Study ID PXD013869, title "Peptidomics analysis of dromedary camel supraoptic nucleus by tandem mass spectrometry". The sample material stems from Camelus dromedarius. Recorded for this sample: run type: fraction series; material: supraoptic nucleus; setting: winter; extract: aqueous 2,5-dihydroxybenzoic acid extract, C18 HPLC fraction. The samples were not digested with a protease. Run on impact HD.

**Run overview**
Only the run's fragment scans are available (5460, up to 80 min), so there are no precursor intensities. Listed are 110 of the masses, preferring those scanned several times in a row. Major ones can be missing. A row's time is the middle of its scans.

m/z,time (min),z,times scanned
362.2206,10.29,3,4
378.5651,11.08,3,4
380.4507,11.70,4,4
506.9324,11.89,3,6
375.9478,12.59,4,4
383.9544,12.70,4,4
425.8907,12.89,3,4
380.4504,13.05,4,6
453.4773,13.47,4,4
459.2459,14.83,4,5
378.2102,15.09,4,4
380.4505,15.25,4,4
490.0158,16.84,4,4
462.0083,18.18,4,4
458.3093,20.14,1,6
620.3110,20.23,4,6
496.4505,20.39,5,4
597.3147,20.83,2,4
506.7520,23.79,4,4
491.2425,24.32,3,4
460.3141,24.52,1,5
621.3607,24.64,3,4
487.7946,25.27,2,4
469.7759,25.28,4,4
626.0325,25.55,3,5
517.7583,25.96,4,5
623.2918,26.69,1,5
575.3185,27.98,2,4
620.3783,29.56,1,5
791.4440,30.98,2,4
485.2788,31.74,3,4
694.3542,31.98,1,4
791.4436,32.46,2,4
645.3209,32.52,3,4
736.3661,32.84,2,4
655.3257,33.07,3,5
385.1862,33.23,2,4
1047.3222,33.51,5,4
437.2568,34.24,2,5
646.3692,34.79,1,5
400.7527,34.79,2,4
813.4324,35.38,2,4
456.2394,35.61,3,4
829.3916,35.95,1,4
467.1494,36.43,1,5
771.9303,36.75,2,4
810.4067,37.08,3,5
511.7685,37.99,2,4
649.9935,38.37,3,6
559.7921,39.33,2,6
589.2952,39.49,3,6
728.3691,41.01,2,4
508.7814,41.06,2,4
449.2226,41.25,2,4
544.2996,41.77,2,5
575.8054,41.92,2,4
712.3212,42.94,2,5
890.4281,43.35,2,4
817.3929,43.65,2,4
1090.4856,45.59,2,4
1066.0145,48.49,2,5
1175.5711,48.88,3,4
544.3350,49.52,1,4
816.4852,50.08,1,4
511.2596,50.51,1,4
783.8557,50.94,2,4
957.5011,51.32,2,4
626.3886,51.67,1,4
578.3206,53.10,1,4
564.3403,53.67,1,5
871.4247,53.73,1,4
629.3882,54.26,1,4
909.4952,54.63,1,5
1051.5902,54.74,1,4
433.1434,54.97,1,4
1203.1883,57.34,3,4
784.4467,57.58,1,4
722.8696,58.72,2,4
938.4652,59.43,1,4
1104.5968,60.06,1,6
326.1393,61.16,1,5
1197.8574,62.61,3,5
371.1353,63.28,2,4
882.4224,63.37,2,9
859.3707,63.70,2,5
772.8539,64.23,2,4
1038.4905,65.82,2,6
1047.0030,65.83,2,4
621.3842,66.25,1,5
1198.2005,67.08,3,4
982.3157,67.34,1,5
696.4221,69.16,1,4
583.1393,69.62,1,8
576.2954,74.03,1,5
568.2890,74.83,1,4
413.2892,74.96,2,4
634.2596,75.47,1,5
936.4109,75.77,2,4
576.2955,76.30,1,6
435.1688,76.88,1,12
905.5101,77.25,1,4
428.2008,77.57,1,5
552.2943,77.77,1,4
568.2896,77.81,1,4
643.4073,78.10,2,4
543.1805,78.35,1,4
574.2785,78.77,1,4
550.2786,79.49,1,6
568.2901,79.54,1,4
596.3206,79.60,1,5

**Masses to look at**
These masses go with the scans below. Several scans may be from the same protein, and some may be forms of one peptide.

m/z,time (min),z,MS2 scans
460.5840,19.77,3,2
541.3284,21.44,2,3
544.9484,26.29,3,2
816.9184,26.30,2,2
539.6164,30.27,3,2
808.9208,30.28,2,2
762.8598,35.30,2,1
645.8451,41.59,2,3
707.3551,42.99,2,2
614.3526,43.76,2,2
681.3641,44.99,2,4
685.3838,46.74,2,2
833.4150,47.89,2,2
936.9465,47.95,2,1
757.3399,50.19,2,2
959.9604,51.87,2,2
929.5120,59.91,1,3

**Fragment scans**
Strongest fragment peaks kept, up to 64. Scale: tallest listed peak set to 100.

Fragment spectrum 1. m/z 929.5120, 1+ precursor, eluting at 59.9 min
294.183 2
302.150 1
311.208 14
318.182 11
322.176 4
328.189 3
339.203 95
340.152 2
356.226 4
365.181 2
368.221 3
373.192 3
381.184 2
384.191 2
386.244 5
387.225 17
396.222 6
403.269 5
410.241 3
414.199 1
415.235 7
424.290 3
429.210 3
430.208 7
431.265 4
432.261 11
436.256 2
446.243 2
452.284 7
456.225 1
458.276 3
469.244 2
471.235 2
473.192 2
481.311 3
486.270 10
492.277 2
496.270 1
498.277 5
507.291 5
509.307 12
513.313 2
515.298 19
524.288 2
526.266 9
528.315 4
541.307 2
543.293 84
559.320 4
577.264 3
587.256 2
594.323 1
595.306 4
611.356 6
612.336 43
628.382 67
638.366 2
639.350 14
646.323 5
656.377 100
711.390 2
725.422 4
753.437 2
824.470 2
Candidates: {"FGLPQIPAS": "98%"}
From: Charged multivesicular body protein 5 (Cadr_000030062, A0A5N4C039)
Assigned peaks: 318.18 b(3), 339.20 LPQ internal, 387.23 y(4), 396.22 GLPQ internal, 410.24 QIPA internal, 415.24 b(4), 436.26 PQIP internal, 507.29 PQIPA internal, 515.30 a(5), 526.27 b(5)-NH3, 543.29 b(5), 594.32 y(6)-H2O, 595.31 y(6)-NH3, 612.34 y(6), 628.38 a(6), 638.37 b(6)-H2O, 639.35 b(6)-NH3, 656.38 b(6), 725.42 y(7), 753.44 b(7), 824.47 b(8)

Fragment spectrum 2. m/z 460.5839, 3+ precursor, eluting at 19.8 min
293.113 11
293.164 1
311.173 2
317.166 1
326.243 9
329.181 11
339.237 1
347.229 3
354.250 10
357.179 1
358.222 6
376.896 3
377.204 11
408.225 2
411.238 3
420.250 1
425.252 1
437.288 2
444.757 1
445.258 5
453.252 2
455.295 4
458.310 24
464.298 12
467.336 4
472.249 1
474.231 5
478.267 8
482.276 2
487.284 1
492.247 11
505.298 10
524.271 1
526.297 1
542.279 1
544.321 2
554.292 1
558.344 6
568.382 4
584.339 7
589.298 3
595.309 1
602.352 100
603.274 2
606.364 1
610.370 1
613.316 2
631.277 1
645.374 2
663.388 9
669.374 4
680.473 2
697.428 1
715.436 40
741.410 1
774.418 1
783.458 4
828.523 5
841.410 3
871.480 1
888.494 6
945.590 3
Candidates: {"YEKAPQGKMKLS": "99%"}
From: Novel acetylcholine receptor chaperone (Cadr_000003008, A0A5N4C155)
Assigned peaks: 293.11 b(2), 347.23 y(3), 444.76 y(8)(2+), 474.23 b(4)-H2O, 478.27 y(4), 492.25 b(4), 544.32 y(10)(2+), 589.30 b(5), 606.36 y(5), 645.37 y(6)-H2O, 663.39 y(6), 774.42 y(7)-NH3, 871.48 y(8)-NH3, 888.49 y(8)

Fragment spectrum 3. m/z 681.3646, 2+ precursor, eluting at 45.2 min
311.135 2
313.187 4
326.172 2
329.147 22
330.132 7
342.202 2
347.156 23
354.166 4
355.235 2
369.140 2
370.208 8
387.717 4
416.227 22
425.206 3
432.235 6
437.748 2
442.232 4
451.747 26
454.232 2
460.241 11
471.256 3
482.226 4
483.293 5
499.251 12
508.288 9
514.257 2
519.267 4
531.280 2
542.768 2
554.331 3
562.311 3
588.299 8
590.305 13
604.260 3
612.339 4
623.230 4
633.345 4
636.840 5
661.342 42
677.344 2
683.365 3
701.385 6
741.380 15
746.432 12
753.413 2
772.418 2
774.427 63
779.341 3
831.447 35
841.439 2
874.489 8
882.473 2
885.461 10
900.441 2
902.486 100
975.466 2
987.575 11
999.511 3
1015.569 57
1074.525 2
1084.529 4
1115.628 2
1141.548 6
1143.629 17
Candidates: {"RFQSAAIGALQEA": "99%"}
From: Histone H3 (Cadr_000019824, A0A5N4D610)
Assigned peaks: 313.19 ALQ internal, 329.15 y(3)-H2O, 330.13 y(3)-NH3, 347.16 y(3), 355.24 IGAL internal, 370.21 GALQ internal, 387.72 b(7)(2+), 416.23 b(8)(2+), 432.24 b(3), 442.23 y(4)-H2O, 451.75 b(9)(2+), 460.24 y(4), 508.29 b(10)(2+), 519.27 b(4), 531.28 y(5), 562.31 a(5), 588.30 y(6), 590.31 b(5), 633.35 a(6), 636.84 b(12)(2+), 661.34 b(6), 701.39 y(7), 746.43 a(7), 772.42 y(8), 774.43 b(7), 831.45 b(8), 874.49 a(9), 885.46 b(9)-NH3, 902.49 b(9), 987.58 a(10), 1015.57 b(10), 1115.63 a(11), 1143.63 b(11)

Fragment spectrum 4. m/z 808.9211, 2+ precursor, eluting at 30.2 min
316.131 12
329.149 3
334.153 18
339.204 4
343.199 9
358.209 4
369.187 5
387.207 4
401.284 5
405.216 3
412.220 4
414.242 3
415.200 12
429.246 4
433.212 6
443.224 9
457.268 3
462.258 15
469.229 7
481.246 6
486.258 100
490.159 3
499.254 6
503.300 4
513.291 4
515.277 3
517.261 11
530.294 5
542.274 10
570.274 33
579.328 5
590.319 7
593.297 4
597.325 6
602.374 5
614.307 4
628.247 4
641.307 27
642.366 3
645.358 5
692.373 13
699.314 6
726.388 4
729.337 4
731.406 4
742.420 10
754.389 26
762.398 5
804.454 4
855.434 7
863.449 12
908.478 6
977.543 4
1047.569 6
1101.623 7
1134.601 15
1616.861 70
Candidates: {"MTTVHAITATQKTVD": "99%"}
From: Glyceraldehyde-3-phosphate dehydrogenase (Cadr_000029373, A0A5N4C6U9)
Assigned peaks: 316.13 b(3)-H2O, 358.21 TQK internal, 405.22 a(4), 415.20 b(4)-H2O, 429.25 ATQK internal, 433.21 b(4), 462.26 y(4), 515.28 y(10)-H2O(2+), 542.27 a(5), 570.27 b(5), 590.32 y(5), 641.31 b(6), 754.39 b(7), 762.40 y(7), 855.43 b(8), 863.45 y(8), 908.48 b(9)-H2O, 1047.57 y(10)

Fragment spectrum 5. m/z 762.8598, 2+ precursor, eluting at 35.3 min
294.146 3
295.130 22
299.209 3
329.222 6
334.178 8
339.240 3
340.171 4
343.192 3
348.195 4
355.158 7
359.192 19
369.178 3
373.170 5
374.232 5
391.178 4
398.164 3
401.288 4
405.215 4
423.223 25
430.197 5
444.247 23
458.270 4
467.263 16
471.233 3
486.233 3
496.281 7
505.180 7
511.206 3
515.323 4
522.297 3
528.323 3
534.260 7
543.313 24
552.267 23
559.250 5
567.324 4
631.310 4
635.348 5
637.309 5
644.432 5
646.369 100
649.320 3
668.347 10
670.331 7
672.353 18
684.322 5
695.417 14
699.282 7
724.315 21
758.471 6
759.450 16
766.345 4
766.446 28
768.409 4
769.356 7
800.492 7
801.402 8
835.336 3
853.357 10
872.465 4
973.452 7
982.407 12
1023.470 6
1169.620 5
Candidates: {"SLKDVEEGDEKFE": "99%"}
From: Ribosome maturation protein SBDS (Cadr_000023798, A0A5N4CWP6)
Assigned peaks: 295.13 y(2), 329.22 b(3), 373.17 DEK internal, 405.22 y(3)-H2O, 423.22 y(3), 430.20 GDEK internal, 444.25 b(4), 515.32 a(5), 534.26 y(4)-H2O, 543.31 b(5), 552.27 y(4), 672.35 b(6), 724.32 y(6), 801.40 b(7), 835.34 y(7)-H2O, 853.36 y(7), 973.45 b(9), 982.41 y(8)

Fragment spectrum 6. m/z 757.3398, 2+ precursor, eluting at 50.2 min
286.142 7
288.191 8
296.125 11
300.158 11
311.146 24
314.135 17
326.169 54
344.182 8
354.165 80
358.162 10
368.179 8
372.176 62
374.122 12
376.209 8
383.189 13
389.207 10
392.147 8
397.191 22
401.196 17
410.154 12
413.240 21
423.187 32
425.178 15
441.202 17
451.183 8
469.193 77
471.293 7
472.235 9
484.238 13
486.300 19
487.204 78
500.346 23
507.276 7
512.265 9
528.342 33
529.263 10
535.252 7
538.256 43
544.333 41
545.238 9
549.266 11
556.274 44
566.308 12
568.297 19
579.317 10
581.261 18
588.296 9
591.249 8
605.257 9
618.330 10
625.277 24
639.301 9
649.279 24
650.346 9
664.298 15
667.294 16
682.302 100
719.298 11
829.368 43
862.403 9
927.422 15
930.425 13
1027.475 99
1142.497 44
Candidates: {"EEIDPTFGSKEDF": "99%"}
From: Amino acid transporter heavy chain SLC3A2 (Cadr_000014313, A0A5N4DNW8)
Assigned peaks: 296.13 DPT-H2O internal, 314.14 DPT internal, 326.17 IDP internal, 344.18 a(3), 354.17 b(3)-H2O, 358.16 EID internal, 372.18 b(3), 392.15 y(3)-H2O, 410.15 y(3), 469.19 b(4)-H2O, 487.20 b(4), 538.26 y(4), 625.28 y(5), 664.30 y(6)-H2O, 667.29 b(6)-H2O, 682.30 y(6), 829.37 y(7), 930.43 y(8), 1027.48 y(9), 1142.50 y(10)

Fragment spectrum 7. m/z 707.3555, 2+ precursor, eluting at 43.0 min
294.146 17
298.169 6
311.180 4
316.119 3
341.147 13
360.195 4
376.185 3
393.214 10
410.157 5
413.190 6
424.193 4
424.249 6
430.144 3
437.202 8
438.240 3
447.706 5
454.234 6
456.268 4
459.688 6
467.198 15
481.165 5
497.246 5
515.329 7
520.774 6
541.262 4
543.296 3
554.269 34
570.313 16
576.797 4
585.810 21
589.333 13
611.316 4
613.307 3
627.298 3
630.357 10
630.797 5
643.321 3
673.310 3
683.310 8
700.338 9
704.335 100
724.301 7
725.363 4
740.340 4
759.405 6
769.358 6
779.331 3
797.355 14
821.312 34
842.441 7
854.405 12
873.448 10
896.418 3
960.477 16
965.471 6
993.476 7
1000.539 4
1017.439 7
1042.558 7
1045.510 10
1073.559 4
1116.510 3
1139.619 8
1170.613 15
Candidates: {"NEPLSNEDRNLL": "99%"}
From: 14-3-3 protein eta (Cadr_000028255, A0A5N4CA29)
Assigned peaks: 341.15 b(3), 437.20 b(4)-NH3, 454.23 b(4), 515.33 y(4), 541.26 b(5), 585.81 y(10)(2+), 630.36 y(5), 759.41 y(6), 873.45 y(7), 960.48 y(8), 1073.56 y(9), 1170.61 y(10)

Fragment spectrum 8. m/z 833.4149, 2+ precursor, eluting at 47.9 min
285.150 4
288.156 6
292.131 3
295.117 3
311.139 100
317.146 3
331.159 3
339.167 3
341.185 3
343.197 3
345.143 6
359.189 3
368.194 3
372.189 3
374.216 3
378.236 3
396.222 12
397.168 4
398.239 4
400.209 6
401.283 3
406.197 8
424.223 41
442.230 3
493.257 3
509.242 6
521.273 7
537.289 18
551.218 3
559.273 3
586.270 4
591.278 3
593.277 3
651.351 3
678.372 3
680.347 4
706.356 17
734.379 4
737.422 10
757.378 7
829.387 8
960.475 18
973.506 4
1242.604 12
Candidates: {"FYLPGQPEGIRSSNT": "90%"}
From: CD166 antigen (Cadr_000000878, A0A5N4EK20)
Assigned peaks: 311.14 b(2), 396.22 LPGQ internal, 424.22 b(3), 521.27 b(4), 706.36 b(6), 734.38 y(7), 960.48 y(9), 1242.60 y(12)

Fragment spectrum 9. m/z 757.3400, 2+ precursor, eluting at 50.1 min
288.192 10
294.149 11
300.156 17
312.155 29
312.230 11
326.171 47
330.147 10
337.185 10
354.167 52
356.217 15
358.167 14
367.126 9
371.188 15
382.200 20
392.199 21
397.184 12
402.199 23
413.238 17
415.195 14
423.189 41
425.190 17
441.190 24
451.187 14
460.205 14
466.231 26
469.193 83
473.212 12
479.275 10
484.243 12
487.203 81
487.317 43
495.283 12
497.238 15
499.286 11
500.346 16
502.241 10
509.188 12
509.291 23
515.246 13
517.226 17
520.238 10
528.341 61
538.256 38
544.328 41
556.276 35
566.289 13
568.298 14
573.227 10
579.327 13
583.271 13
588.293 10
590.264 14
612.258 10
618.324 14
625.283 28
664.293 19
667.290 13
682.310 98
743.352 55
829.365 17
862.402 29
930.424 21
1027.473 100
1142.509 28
The same precursor as scan 6 and at about the same time. Shared peaks include scan 6's b(4), y(4), y(5), y(6), y(7), y(8), y(9) and y(10).
Candidates: {"EEIDPTFGSKEDF": "99%"}
From: Amino acid transporter heavy chain SLC3A2 (Cadr_000014313, A0A5N4DNW8)
Assigned peaks: 326.17 IDP internal, 354.17 b(3)-H2O, 402.20 GSKE internal, 415.20 y(7)(2+), 460.21 SKED internal, 469.19 b(4)-H2O, 487.20 b(4), 520.24 y(4)-H2O, 538.26 y(4), 618.32 PTFGSK internal, 625.28 y(5), 664.29 y(6)-H2O, 667.29 b(6)-H2O, 682.31 y(6), 829.37 y(7), 930.42 y(8), 1027.47 y(9), 1142.51 y(10)

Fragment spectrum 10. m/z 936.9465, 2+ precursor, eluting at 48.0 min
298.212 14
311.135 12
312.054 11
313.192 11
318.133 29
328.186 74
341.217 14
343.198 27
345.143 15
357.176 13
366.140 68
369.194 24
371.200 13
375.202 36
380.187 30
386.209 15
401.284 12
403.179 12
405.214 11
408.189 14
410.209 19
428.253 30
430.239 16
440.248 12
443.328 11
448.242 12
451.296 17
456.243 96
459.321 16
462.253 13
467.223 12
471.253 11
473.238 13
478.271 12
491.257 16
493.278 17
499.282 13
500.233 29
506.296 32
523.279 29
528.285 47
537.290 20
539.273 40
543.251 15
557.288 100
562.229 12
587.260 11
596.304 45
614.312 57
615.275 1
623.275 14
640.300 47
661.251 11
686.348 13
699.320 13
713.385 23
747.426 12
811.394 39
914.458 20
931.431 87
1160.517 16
Candidates: {"DVIQTGVDNPGHPYIM(+15.99)T": "98%"}
From: Creatine kinase B-type (Cadr_000006514, A0A5N4E2R9)
Assigned peaks: 328.19 b(3), 341.22 VIQ internal, 343.20 IQT internal, 380.19 y(3), 428.25 a(4), 456.24 b(4), 539.27 b(5)-H2O, 543.25 y(4), 557.29 b(5), 596.30 b(6)-H2O, 614.31 b(6), 640.30 y(5), 713.39 b(7), 811.39 b(8)-NH3, 931.43 y(8), 1160.52 y(10)

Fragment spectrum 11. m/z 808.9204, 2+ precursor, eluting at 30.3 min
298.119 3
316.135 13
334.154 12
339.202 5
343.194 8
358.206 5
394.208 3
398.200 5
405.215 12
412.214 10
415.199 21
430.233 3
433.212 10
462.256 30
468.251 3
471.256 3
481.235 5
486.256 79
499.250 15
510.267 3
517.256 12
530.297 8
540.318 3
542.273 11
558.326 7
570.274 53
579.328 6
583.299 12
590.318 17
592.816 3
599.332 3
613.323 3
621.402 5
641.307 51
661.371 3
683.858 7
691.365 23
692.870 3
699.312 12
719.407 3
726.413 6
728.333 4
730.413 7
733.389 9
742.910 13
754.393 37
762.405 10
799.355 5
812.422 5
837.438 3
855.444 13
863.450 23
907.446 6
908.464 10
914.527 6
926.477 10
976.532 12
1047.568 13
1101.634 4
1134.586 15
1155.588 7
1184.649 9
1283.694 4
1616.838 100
The same precursor as scan 4 and at about the same time. The peaks in common include scan 4's b(6), b(7), b(8), y(4), y(5), y(7), y(8) and y(10).
Candidates: {"MTTVHAITATQKTVD": "99%"}
From: Glyceraldehyde-3-phosphate dehydrogenase (Cadr_000029373, A0A5N4C6U9)
Assigned peaks: 316.14 b(3)-H2O, 405.22 a(4), 415.20 b(4)-H2O, 433.21 b(4), 462.26 y(4), 570.27 b(5), 590.32 y(5), 592.82 y(11)(2+), 641.31 b(6), 683.86 b(13)-H2O(2+), 691.37 y(6), 692.87 b(13)(2+), 733.39 b(14)-H2O(2+), 754.39 b(7), 762.41 y(7), 837.44 b(8)-H2O, 855.44 b(8), 863.45 y(8), 908.46 b(9)-H2O, 926.48 b(9), 976.53 y(9), 1047.57 y(10), 1155.59 b(11), 1184.65 y(11), 1283.69 b(12), 1616.84 precursor

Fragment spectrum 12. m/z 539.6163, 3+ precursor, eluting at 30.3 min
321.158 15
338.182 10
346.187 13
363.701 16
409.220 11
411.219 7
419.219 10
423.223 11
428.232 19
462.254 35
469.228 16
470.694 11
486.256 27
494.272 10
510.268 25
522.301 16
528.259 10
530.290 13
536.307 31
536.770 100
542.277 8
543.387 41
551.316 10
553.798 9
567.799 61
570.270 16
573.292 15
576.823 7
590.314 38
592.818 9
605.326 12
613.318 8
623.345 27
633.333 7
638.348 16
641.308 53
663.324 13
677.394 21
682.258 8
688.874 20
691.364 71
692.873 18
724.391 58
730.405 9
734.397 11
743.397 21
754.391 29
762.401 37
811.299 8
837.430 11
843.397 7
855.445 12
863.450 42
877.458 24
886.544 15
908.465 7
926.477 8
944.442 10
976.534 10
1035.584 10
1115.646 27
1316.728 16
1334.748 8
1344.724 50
Same neutral mass as scan 4, in a different charge state and at about the same time. The peaks in common include that scan's b(5), b(6), b(7), b(8), y(4), y(5), y(7) and y(8).
Candidates: {"MTTVHAITATQKTVD": "99%"}
From: Glyceraldehyde-3-phosphate dehydrogenase (Cadr_000029373, A0A5N4C6U9)
Assigned peaks: 321.16 b(6)(2+), 338.18 TVH internal, 346.19 y(6)(2+), 409.22 TVHA internal, 419.22 b(8)-H2O(2+), 423.22 y(8)-H2O(2+), 462.25 y(4), 542.28 a(5), 570.27 b(5), 573.29 y(5)-NH3, 590.31 y(5), 592.82 y(11)(2+), 613.32 a(6), 633.33 b(12)-H2O(2+), 641.31 b(6), 691.36 y(6), 692.87 b(13)(2+), 734.40 y(14)-H2O(2+), 743.40 y(14)(2+), 754.39 b(7), 762.40 y(7), 837.43 b(8)-H2O, 855.45 b(8), 863.45 y(8), 908.47 b(9)-H2O, 926.48 b(9), 976.53 y(9)

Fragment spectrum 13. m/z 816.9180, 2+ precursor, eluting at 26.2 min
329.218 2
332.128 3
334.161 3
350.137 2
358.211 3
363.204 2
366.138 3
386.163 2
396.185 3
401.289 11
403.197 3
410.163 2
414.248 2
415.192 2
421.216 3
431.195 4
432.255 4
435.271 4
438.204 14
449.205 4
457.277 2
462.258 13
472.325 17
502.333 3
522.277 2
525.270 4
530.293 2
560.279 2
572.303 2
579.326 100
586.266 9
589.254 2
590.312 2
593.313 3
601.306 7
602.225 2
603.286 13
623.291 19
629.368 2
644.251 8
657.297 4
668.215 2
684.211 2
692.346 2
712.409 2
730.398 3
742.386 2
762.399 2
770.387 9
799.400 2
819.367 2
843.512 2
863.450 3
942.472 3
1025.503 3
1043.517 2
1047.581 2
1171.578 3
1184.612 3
Compared with scan 4, the neutral mass is about 15.99 Da heavier. Recurring here: scan 4's y(4), y(5), y(7), y(8) and y(10). Moved by the same mass: scan 4's b(4) to 449.21, b(5) to 586.27, b(6) to 657.30, b(7) to 770.39.
Candidates: {"M(+15.99)TTVHAITATQKTVD": "99%"}
From: Glyceraldehyde-3-phosphate dehydrogenase (Cadr_000029373, A0A5N4C6U9)
Assigned peaks: 329.22 KTV internal, 332.13 b(3)-H2O, 334.16 y(3), 350.14 b(3), 358.21 TQK internal, 431.20 b(4)-H2O, 449.21 b(4), 457.28 QKTV internal, 462.26 y(4), 572.30 y(5)-H2O, 586.27 b(5), 590.31 y(5), 657.30 b(6), 692.35 b(13)-NH3(2+), 762.40 y(7), 770.39 b(7), 863.45 y(8), 942.47 b(9), 1025.50 b(10)-H2O, 1043.52 b(10), 1047.58 y(10), 1171.58 b(11), 1184.61 y(11)

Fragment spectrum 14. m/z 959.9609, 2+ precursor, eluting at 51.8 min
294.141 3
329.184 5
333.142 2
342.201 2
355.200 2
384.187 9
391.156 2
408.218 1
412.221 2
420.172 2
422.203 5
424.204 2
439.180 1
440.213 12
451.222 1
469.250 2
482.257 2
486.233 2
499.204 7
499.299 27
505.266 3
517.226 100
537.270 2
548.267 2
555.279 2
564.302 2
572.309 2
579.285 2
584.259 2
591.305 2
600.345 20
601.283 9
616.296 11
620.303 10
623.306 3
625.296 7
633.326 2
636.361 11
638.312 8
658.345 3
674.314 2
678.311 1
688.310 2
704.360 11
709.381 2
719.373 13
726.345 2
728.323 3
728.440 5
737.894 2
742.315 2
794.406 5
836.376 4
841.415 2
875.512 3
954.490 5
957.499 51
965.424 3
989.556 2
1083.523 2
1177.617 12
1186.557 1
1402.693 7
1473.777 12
Candidates: {"YLADKSYIEGYVPSQAD": "99%"}
From: Elongation factor 1-beta (Cadr_000007174, A0A5N4E765)
Assigned peaks: 333.14 y(3), 384.19 PSQA internal, 412.22 VPSQ internal, 420.17 y(4), 517.23 y(5), 591.31 b(5), 616.30 y(6), 836.38 y(8), 841.42 b(7), 954.49 b(8), 965.42 y(9), 1083.52 b(9), 1402.69 b(12)

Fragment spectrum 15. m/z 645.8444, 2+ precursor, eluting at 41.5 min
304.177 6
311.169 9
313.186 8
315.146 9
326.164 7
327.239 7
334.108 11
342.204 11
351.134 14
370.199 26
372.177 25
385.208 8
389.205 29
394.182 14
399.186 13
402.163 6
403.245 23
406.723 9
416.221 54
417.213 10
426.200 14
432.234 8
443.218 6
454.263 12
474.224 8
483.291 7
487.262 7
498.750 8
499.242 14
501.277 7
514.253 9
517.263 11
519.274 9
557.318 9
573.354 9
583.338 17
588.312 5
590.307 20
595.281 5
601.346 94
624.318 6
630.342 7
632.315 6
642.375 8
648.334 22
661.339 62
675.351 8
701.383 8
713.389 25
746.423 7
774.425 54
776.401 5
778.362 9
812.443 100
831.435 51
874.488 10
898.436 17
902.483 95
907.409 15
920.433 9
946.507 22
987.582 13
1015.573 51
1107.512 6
Compared with scan 3, the neutral mass is about 71.04 Da lighter. Shared peaks include that scan's b(4), b(5), b(6), b(7), b(8), b(8)(2+), b(9) and b(10). Shifted by that mass: that scan's y(4) to 389.21 (y(3) here), y(6) to 517.26 (y(5) here), y(7) to 630.34 (y(6) here), y(8) to 701.38 (y(7) here).
Candidates: {"RFQSAAIGALQE": "99%"}
From: Histone H3 (Cadr_000019824, A0A5N4D610)
Assigned peaks: 304.18 b(2), 313.19 ALQ internal, 372.18 y(3)-NH3, 389.21 y(3), 416.22 b(8)(2+), 432.23 b(3), 443.22 y(4)-NH3, 499.24 y(5)-H2O, 517.26 y(5), 519.27 b(4), 590.31 b(5), 630.34 y(6), 661.34 b(6), 701.38 y(7), 774.43 b(7), 831.44 b(8), 874.49 a(9), 902.48 b(9), 1015.57 b(10)

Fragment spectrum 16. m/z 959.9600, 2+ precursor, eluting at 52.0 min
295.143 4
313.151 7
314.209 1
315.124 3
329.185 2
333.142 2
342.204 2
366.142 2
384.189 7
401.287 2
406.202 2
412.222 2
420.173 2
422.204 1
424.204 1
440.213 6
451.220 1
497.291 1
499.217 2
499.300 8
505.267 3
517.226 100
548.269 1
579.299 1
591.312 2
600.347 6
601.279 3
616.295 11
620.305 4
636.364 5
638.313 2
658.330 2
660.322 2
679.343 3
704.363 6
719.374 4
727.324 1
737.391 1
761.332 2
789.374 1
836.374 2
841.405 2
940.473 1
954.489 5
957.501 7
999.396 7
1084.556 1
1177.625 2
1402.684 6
The same precursor as scan 14 and at about the same time. The peaks in common include scan 14's b(7), b(8), b(12), y(3), y(4), y(5), y(6) and y(8).
Candidates: {"YLADKSYIEGYVPSQAD": "99%"}
From: Elongation factor 1-beta (Cadr_000007174, A0A5N4E765)
Assigned peaks: 313.15 PSQ internal, 315.12 y(3)-H2O, 333.14 y(3), 384.19 PSQA internal, 420.17 y(4), 499.22 y(5)-H2O, 517.23 y(5), 591.31 b(5), 616.30 y(6), 660.32 b(6)-H2O, 761.33 y(7)-H2O, 836.37 y(8), 841.41 b(7), 954.49 b(8), 1402.68 b(12)

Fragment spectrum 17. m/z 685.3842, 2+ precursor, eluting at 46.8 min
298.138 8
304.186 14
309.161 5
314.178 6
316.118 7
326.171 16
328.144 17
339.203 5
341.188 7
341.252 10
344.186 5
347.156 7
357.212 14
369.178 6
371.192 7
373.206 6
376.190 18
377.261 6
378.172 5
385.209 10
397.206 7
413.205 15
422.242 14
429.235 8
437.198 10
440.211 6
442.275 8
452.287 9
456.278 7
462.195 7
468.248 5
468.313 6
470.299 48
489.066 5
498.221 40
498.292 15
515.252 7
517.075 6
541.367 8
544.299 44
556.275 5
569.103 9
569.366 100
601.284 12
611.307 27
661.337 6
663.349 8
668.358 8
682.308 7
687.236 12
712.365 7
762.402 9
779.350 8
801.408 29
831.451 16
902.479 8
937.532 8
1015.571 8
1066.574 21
Candidates: {"VEKLVPEAAEITA": "90%"}
From: Protein RUFY3 (Cadr_000001855, A0A5N4EGY9)
Assigned peaks: 298.14 PEA internal, 304.19 y(3), 326.17 VPE internal, 339.20 b(3)-H2O, 341.25 KLV internal, 357.21 b(3), 369.18 PEAA internal, 385.21 AAEI internal, 397.21 VPEA internal, 452.29 b(4)-H2O, 470.30 b(4), 498.22 PEAAE internal, 541.37 a(5), 569.37 b(5), 937.53 b(9), 1066.57 b(10)

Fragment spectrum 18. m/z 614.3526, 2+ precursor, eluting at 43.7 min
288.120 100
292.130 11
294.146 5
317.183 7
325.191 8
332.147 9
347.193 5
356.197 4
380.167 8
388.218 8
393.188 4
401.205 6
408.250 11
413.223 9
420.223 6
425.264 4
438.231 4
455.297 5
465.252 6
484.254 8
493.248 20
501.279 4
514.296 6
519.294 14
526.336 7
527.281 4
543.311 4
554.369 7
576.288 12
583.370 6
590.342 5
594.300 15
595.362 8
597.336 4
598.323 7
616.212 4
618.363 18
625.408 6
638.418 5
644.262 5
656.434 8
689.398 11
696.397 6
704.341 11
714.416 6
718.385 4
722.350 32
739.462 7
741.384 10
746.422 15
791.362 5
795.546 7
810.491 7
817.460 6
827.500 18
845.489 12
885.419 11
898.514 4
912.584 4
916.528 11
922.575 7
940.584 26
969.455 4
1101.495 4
Candidates: {"AGGVKTVTLIPGD": "90%"}
From: Isocitrate dehydrogenase [NAD] subunit alpha, mitochondrial (Cadr_000026207, A0A5N4CE67)
Assigned peaks: 288.12 y(3), 401.21 y(4), 514.30 b(6), 595.36 b(7)-H2O, 714.42 b(8), 827.50 b(9), 912.58 a(10), 922.58 b(10)-H2O, 940.58 b(10)

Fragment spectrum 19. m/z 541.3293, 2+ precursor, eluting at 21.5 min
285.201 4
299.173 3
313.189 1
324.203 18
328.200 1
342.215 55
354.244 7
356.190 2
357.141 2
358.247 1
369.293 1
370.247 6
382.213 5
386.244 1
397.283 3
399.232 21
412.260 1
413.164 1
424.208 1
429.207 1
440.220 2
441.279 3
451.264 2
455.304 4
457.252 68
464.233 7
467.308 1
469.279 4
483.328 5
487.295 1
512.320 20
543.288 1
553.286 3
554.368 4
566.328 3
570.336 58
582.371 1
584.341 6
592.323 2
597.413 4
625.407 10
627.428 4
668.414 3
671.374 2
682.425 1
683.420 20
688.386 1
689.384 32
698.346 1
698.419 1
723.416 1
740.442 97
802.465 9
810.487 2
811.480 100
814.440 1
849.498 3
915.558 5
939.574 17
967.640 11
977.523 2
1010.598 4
Candidates: {"AAKAGLLGQPR": "99%"}
From: Mitochondrial import inner membrane translocase subunit (Cadr_000006031, A0A5N4E156)
Assigned peaks: 299.17 LGQ internal, 324.20 b(4)-H2O, 328.20 AKAG internal, 342.22 b(4), 370.25 KAGL internal, 382.21 b(5)-NH3, 399.23 b(5), 457.25 y(4), 512.32 b(6), 570.34 y(5), 597.41 a(7), 625.41 b(7), 682.43 b(8), 683.42 y(6), 723.42 y(7)-NH3, 740.44 y(7), 810.49 b(9), 811.48 y(8), 939.57 y(9)

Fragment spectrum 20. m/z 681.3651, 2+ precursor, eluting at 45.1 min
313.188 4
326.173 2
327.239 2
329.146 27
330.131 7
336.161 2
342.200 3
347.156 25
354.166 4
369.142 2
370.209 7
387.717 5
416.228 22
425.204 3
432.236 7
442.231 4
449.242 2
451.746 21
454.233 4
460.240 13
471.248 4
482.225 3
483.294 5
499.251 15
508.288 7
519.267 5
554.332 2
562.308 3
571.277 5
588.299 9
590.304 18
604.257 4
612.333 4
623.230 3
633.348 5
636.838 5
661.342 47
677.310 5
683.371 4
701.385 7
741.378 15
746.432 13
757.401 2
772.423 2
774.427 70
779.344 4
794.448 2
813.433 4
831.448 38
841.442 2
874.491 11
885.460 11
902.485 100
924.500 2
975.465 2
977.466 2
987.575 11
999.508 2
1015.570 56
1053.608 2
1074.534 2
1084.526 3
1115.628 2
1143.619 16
Same precursor as scan 3 and at about the same time. Shared peaks include scan 3's b(10)(2+), b(11), b(12)(2+), y(3), y(4), y(6), y(7) and y(8).
Candidates: {"RFQSAAIGALQEA": "99%"}
From: Histone H3 (Cadr_000019824, A0A5N4D610)
Assigned peaks: 313.19 ALQ internal, 329.15 y(3)-H2O, 330.13 y(3)-NH3, 347.16 y(3), 370.21 GALQ internal, 387.72 b(7)(2+), 416.23 b(8)(2+), 432.24 b(3), 442.23 y(4)-H2O, 451.75 b(9)(2+), 460.24 y(4), 508.29 b(10)(2+), 519.27 b(4), 562.31 a(5), 571.28 y(6)-NH3, 588.30 y(6), 590.30 b(5), 633.35 a(6), 636.84 b(12)(2+), 661.34 b(6), 683.37 y(7)-H2O, 701.39 y(7), 746.43 a(7), 757.40 b(7)-NH3, 772.42 y(8), 774.43 b(7), 813.43 b(8)-H2O, 831.45 b(8), 874.49 a(9), 885.46 b(9)-NH3, 902.49 b(9), 987.58 a(10), 1015.57 b(10), 1115.63 a(11), 1143.62 b(11)

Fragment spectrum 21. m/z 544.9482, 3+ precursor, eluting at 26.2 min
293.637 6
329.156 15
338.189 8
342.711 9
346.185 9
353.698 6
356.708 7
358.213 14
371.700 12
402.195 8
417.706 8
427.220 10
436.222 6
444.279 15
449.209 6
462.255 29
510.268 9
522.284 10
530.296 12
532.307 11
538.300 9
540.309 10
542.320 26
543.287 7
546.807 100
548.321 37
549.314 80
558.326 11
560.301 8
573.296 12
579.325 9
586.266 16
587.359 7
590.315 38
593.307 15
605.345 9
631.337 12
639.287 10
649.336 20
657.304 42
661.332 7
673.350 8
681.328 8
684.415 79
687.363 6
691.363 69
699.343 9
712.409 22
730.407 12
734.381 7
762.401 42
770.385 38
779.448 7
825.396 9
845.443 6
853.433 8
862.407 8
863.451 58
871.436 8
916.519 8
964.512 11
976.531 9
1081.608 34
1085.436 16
The same neutral mass as scan 13, at another charge and at about the same time. Recurring here: that scan's b(4), b(5), b(6), b(7), y(4), y(5), y(7) and y(8).
Candidates: {"M(+15.99)TTVHAITATQKTVD": "95%"}
From: Glyceraldehyde-3-phosphate dehydrogenase (Cadr_000029373, A0A5N4C6U9)
Assigned peaks: 293.64 b(5)(2+), 329.16 b(6)(2+), 346.19 y(6)(2+), 427.22 b(8)-H2O(2+), 436.22 b(8)(2+), 449.21 b(4), 462.26 y(4), 586.27 b(5), 590.32 y(5), 593.31 b(6)-CH4SO, 639.29 b(6)-H2O, 657.30 b(6), 673.35 y(6)-H2O, 691.36 y(6), 762.40 y(7), 770.39 b(7), 845.44 y(8)-H2O, 853.43 b(8)-H2O, 863.45 y(8), 871.44 b(8), 976.53 y(9)

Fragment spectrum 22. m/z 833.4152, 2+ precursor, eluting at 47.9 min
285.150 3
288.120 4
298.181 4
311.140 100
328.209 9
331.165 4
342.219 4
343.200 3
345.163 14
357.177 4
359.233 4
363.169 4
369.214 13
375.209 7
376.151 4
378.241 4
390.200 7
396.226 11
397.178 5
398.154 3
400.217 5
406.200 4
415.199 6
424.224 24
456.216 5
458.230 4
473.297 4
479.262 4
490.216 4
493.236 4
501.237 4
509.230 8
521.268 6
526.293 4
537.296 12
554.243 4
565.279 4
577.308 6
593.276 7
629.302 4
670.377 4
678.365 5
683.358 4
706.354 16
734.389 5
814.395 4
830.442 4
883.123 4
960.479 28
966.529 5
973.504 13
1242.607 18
The same precursor as scan 8 and at about the same time. Recurring here: that scan's b(2), b(3), b(4), b(6), y(7), y(9) and y(12).
Candidates: {"FYLPGQPEGIRSSNT": "90%"}
From: CD166 antigen (Cadr_000000878, A0A5N4EK20)
Assigned peaks: 311.14 b(2), 396.23 a(3), 424.22 b(3), 521.27 b(4), 678.37 a(6), 706.35 b(6), 734.39 y(7), 960.48 y(9), 1242.61 y(12)

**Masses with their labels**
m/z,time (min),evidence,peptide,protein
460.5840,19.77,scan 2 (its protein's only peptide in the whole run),YEKAPQGKMKLS,Novel acetylcholine receptor chaperone (A0A5N4C155) (rests on one peptide)
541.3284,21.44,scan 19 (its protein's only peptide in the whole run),AAKAGLLGQPR,Mitochondrial import inner membrane translocase subunit (A0A5N4E156) (rests on one peptide)
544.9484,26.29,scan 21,M(+15.99)TTVHAITATQKTVD,Glyceraldehyde-3-phosphate dehydrogenase (A0A5N4C6U9)
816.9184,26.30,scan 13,M(+15.99)TTVHAITATQKTVD,Glyceraldehyde-3-phosphate dehydrogenase (A0A5N4C6U9)
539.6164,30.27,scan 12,MTTVHAITATQKTVD,Glyceraldehyde-3-phosphate dehydrogenase (A0A5N4C6U9)
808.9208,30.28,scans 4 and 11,MTTVHAITATQKTVD,Glyceraldehyde-3-phosphate dehydrogenase (A0A5N4C6U9)
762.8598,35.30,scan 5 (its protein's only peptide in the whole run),SLKDVEEGDEKFE,Ribosome maturation protein SBDS (A0A5N4CWP6) (rests on one peptide)
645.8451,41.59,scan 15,RFQSAAIGALQE,Histone H3 (A0A5N4D610)
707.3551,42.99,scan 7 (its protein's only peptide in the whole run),NEPLSNEDRNLL,14-3-3 protein eta (A0A5N4CA29) (rests on one peptide)
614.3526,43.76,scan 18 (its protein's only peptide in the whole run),AGGVKTVTLIPGD,"Isocitrate dehydrogenase [NAD] subunit alpha, mitochondrial (A0A5N4CE67) (rests on one peptide)"
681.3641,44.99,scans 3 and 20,RFQSAAIGALQEA,Histone H3 (A0A5N4D610)
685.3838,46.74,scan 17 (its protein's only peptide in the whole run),VEKLVPEAAEITA,Protein RUFY3 (A0A5N4EGY9) (rests on one peptide)
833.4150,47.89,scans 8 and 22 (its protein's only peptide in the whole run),FYLPGQPEGIRSSNT,CD166 antigen (A0A5N4EK20) (rests on one peptide)
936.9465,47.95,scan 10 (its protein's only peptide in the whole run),DVIQTGVDNPGHPYIM(+15.99)T,Creatine kinase B-type (A0A5N4E2R9) (rests on one peptide)
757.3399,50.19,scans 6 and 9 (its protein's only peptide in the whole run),EEIDPTFGSKEDF,Amino acid transporter heavy chain SLC3A2 (A0A5N4DNW8) (rests on one peptide)
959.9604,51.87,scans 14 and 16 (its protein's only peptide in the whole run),YLADKSYIEGYVPSQAD,Elongation factor 1-beta (A0A5N4E765) (rests on one peptide)
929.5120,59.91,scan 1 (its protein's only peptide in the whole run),FGLPQIPAS,Charged multivesicular body protein 5 (A0A5N4C039) (rests on one peptide)

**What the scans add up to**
- Scans 3, 15 and 20: 2 peptides of Histone H3 (Cadr_000019824, A0A5N4D610). These scans cover residues 84-96 of its 136 residues.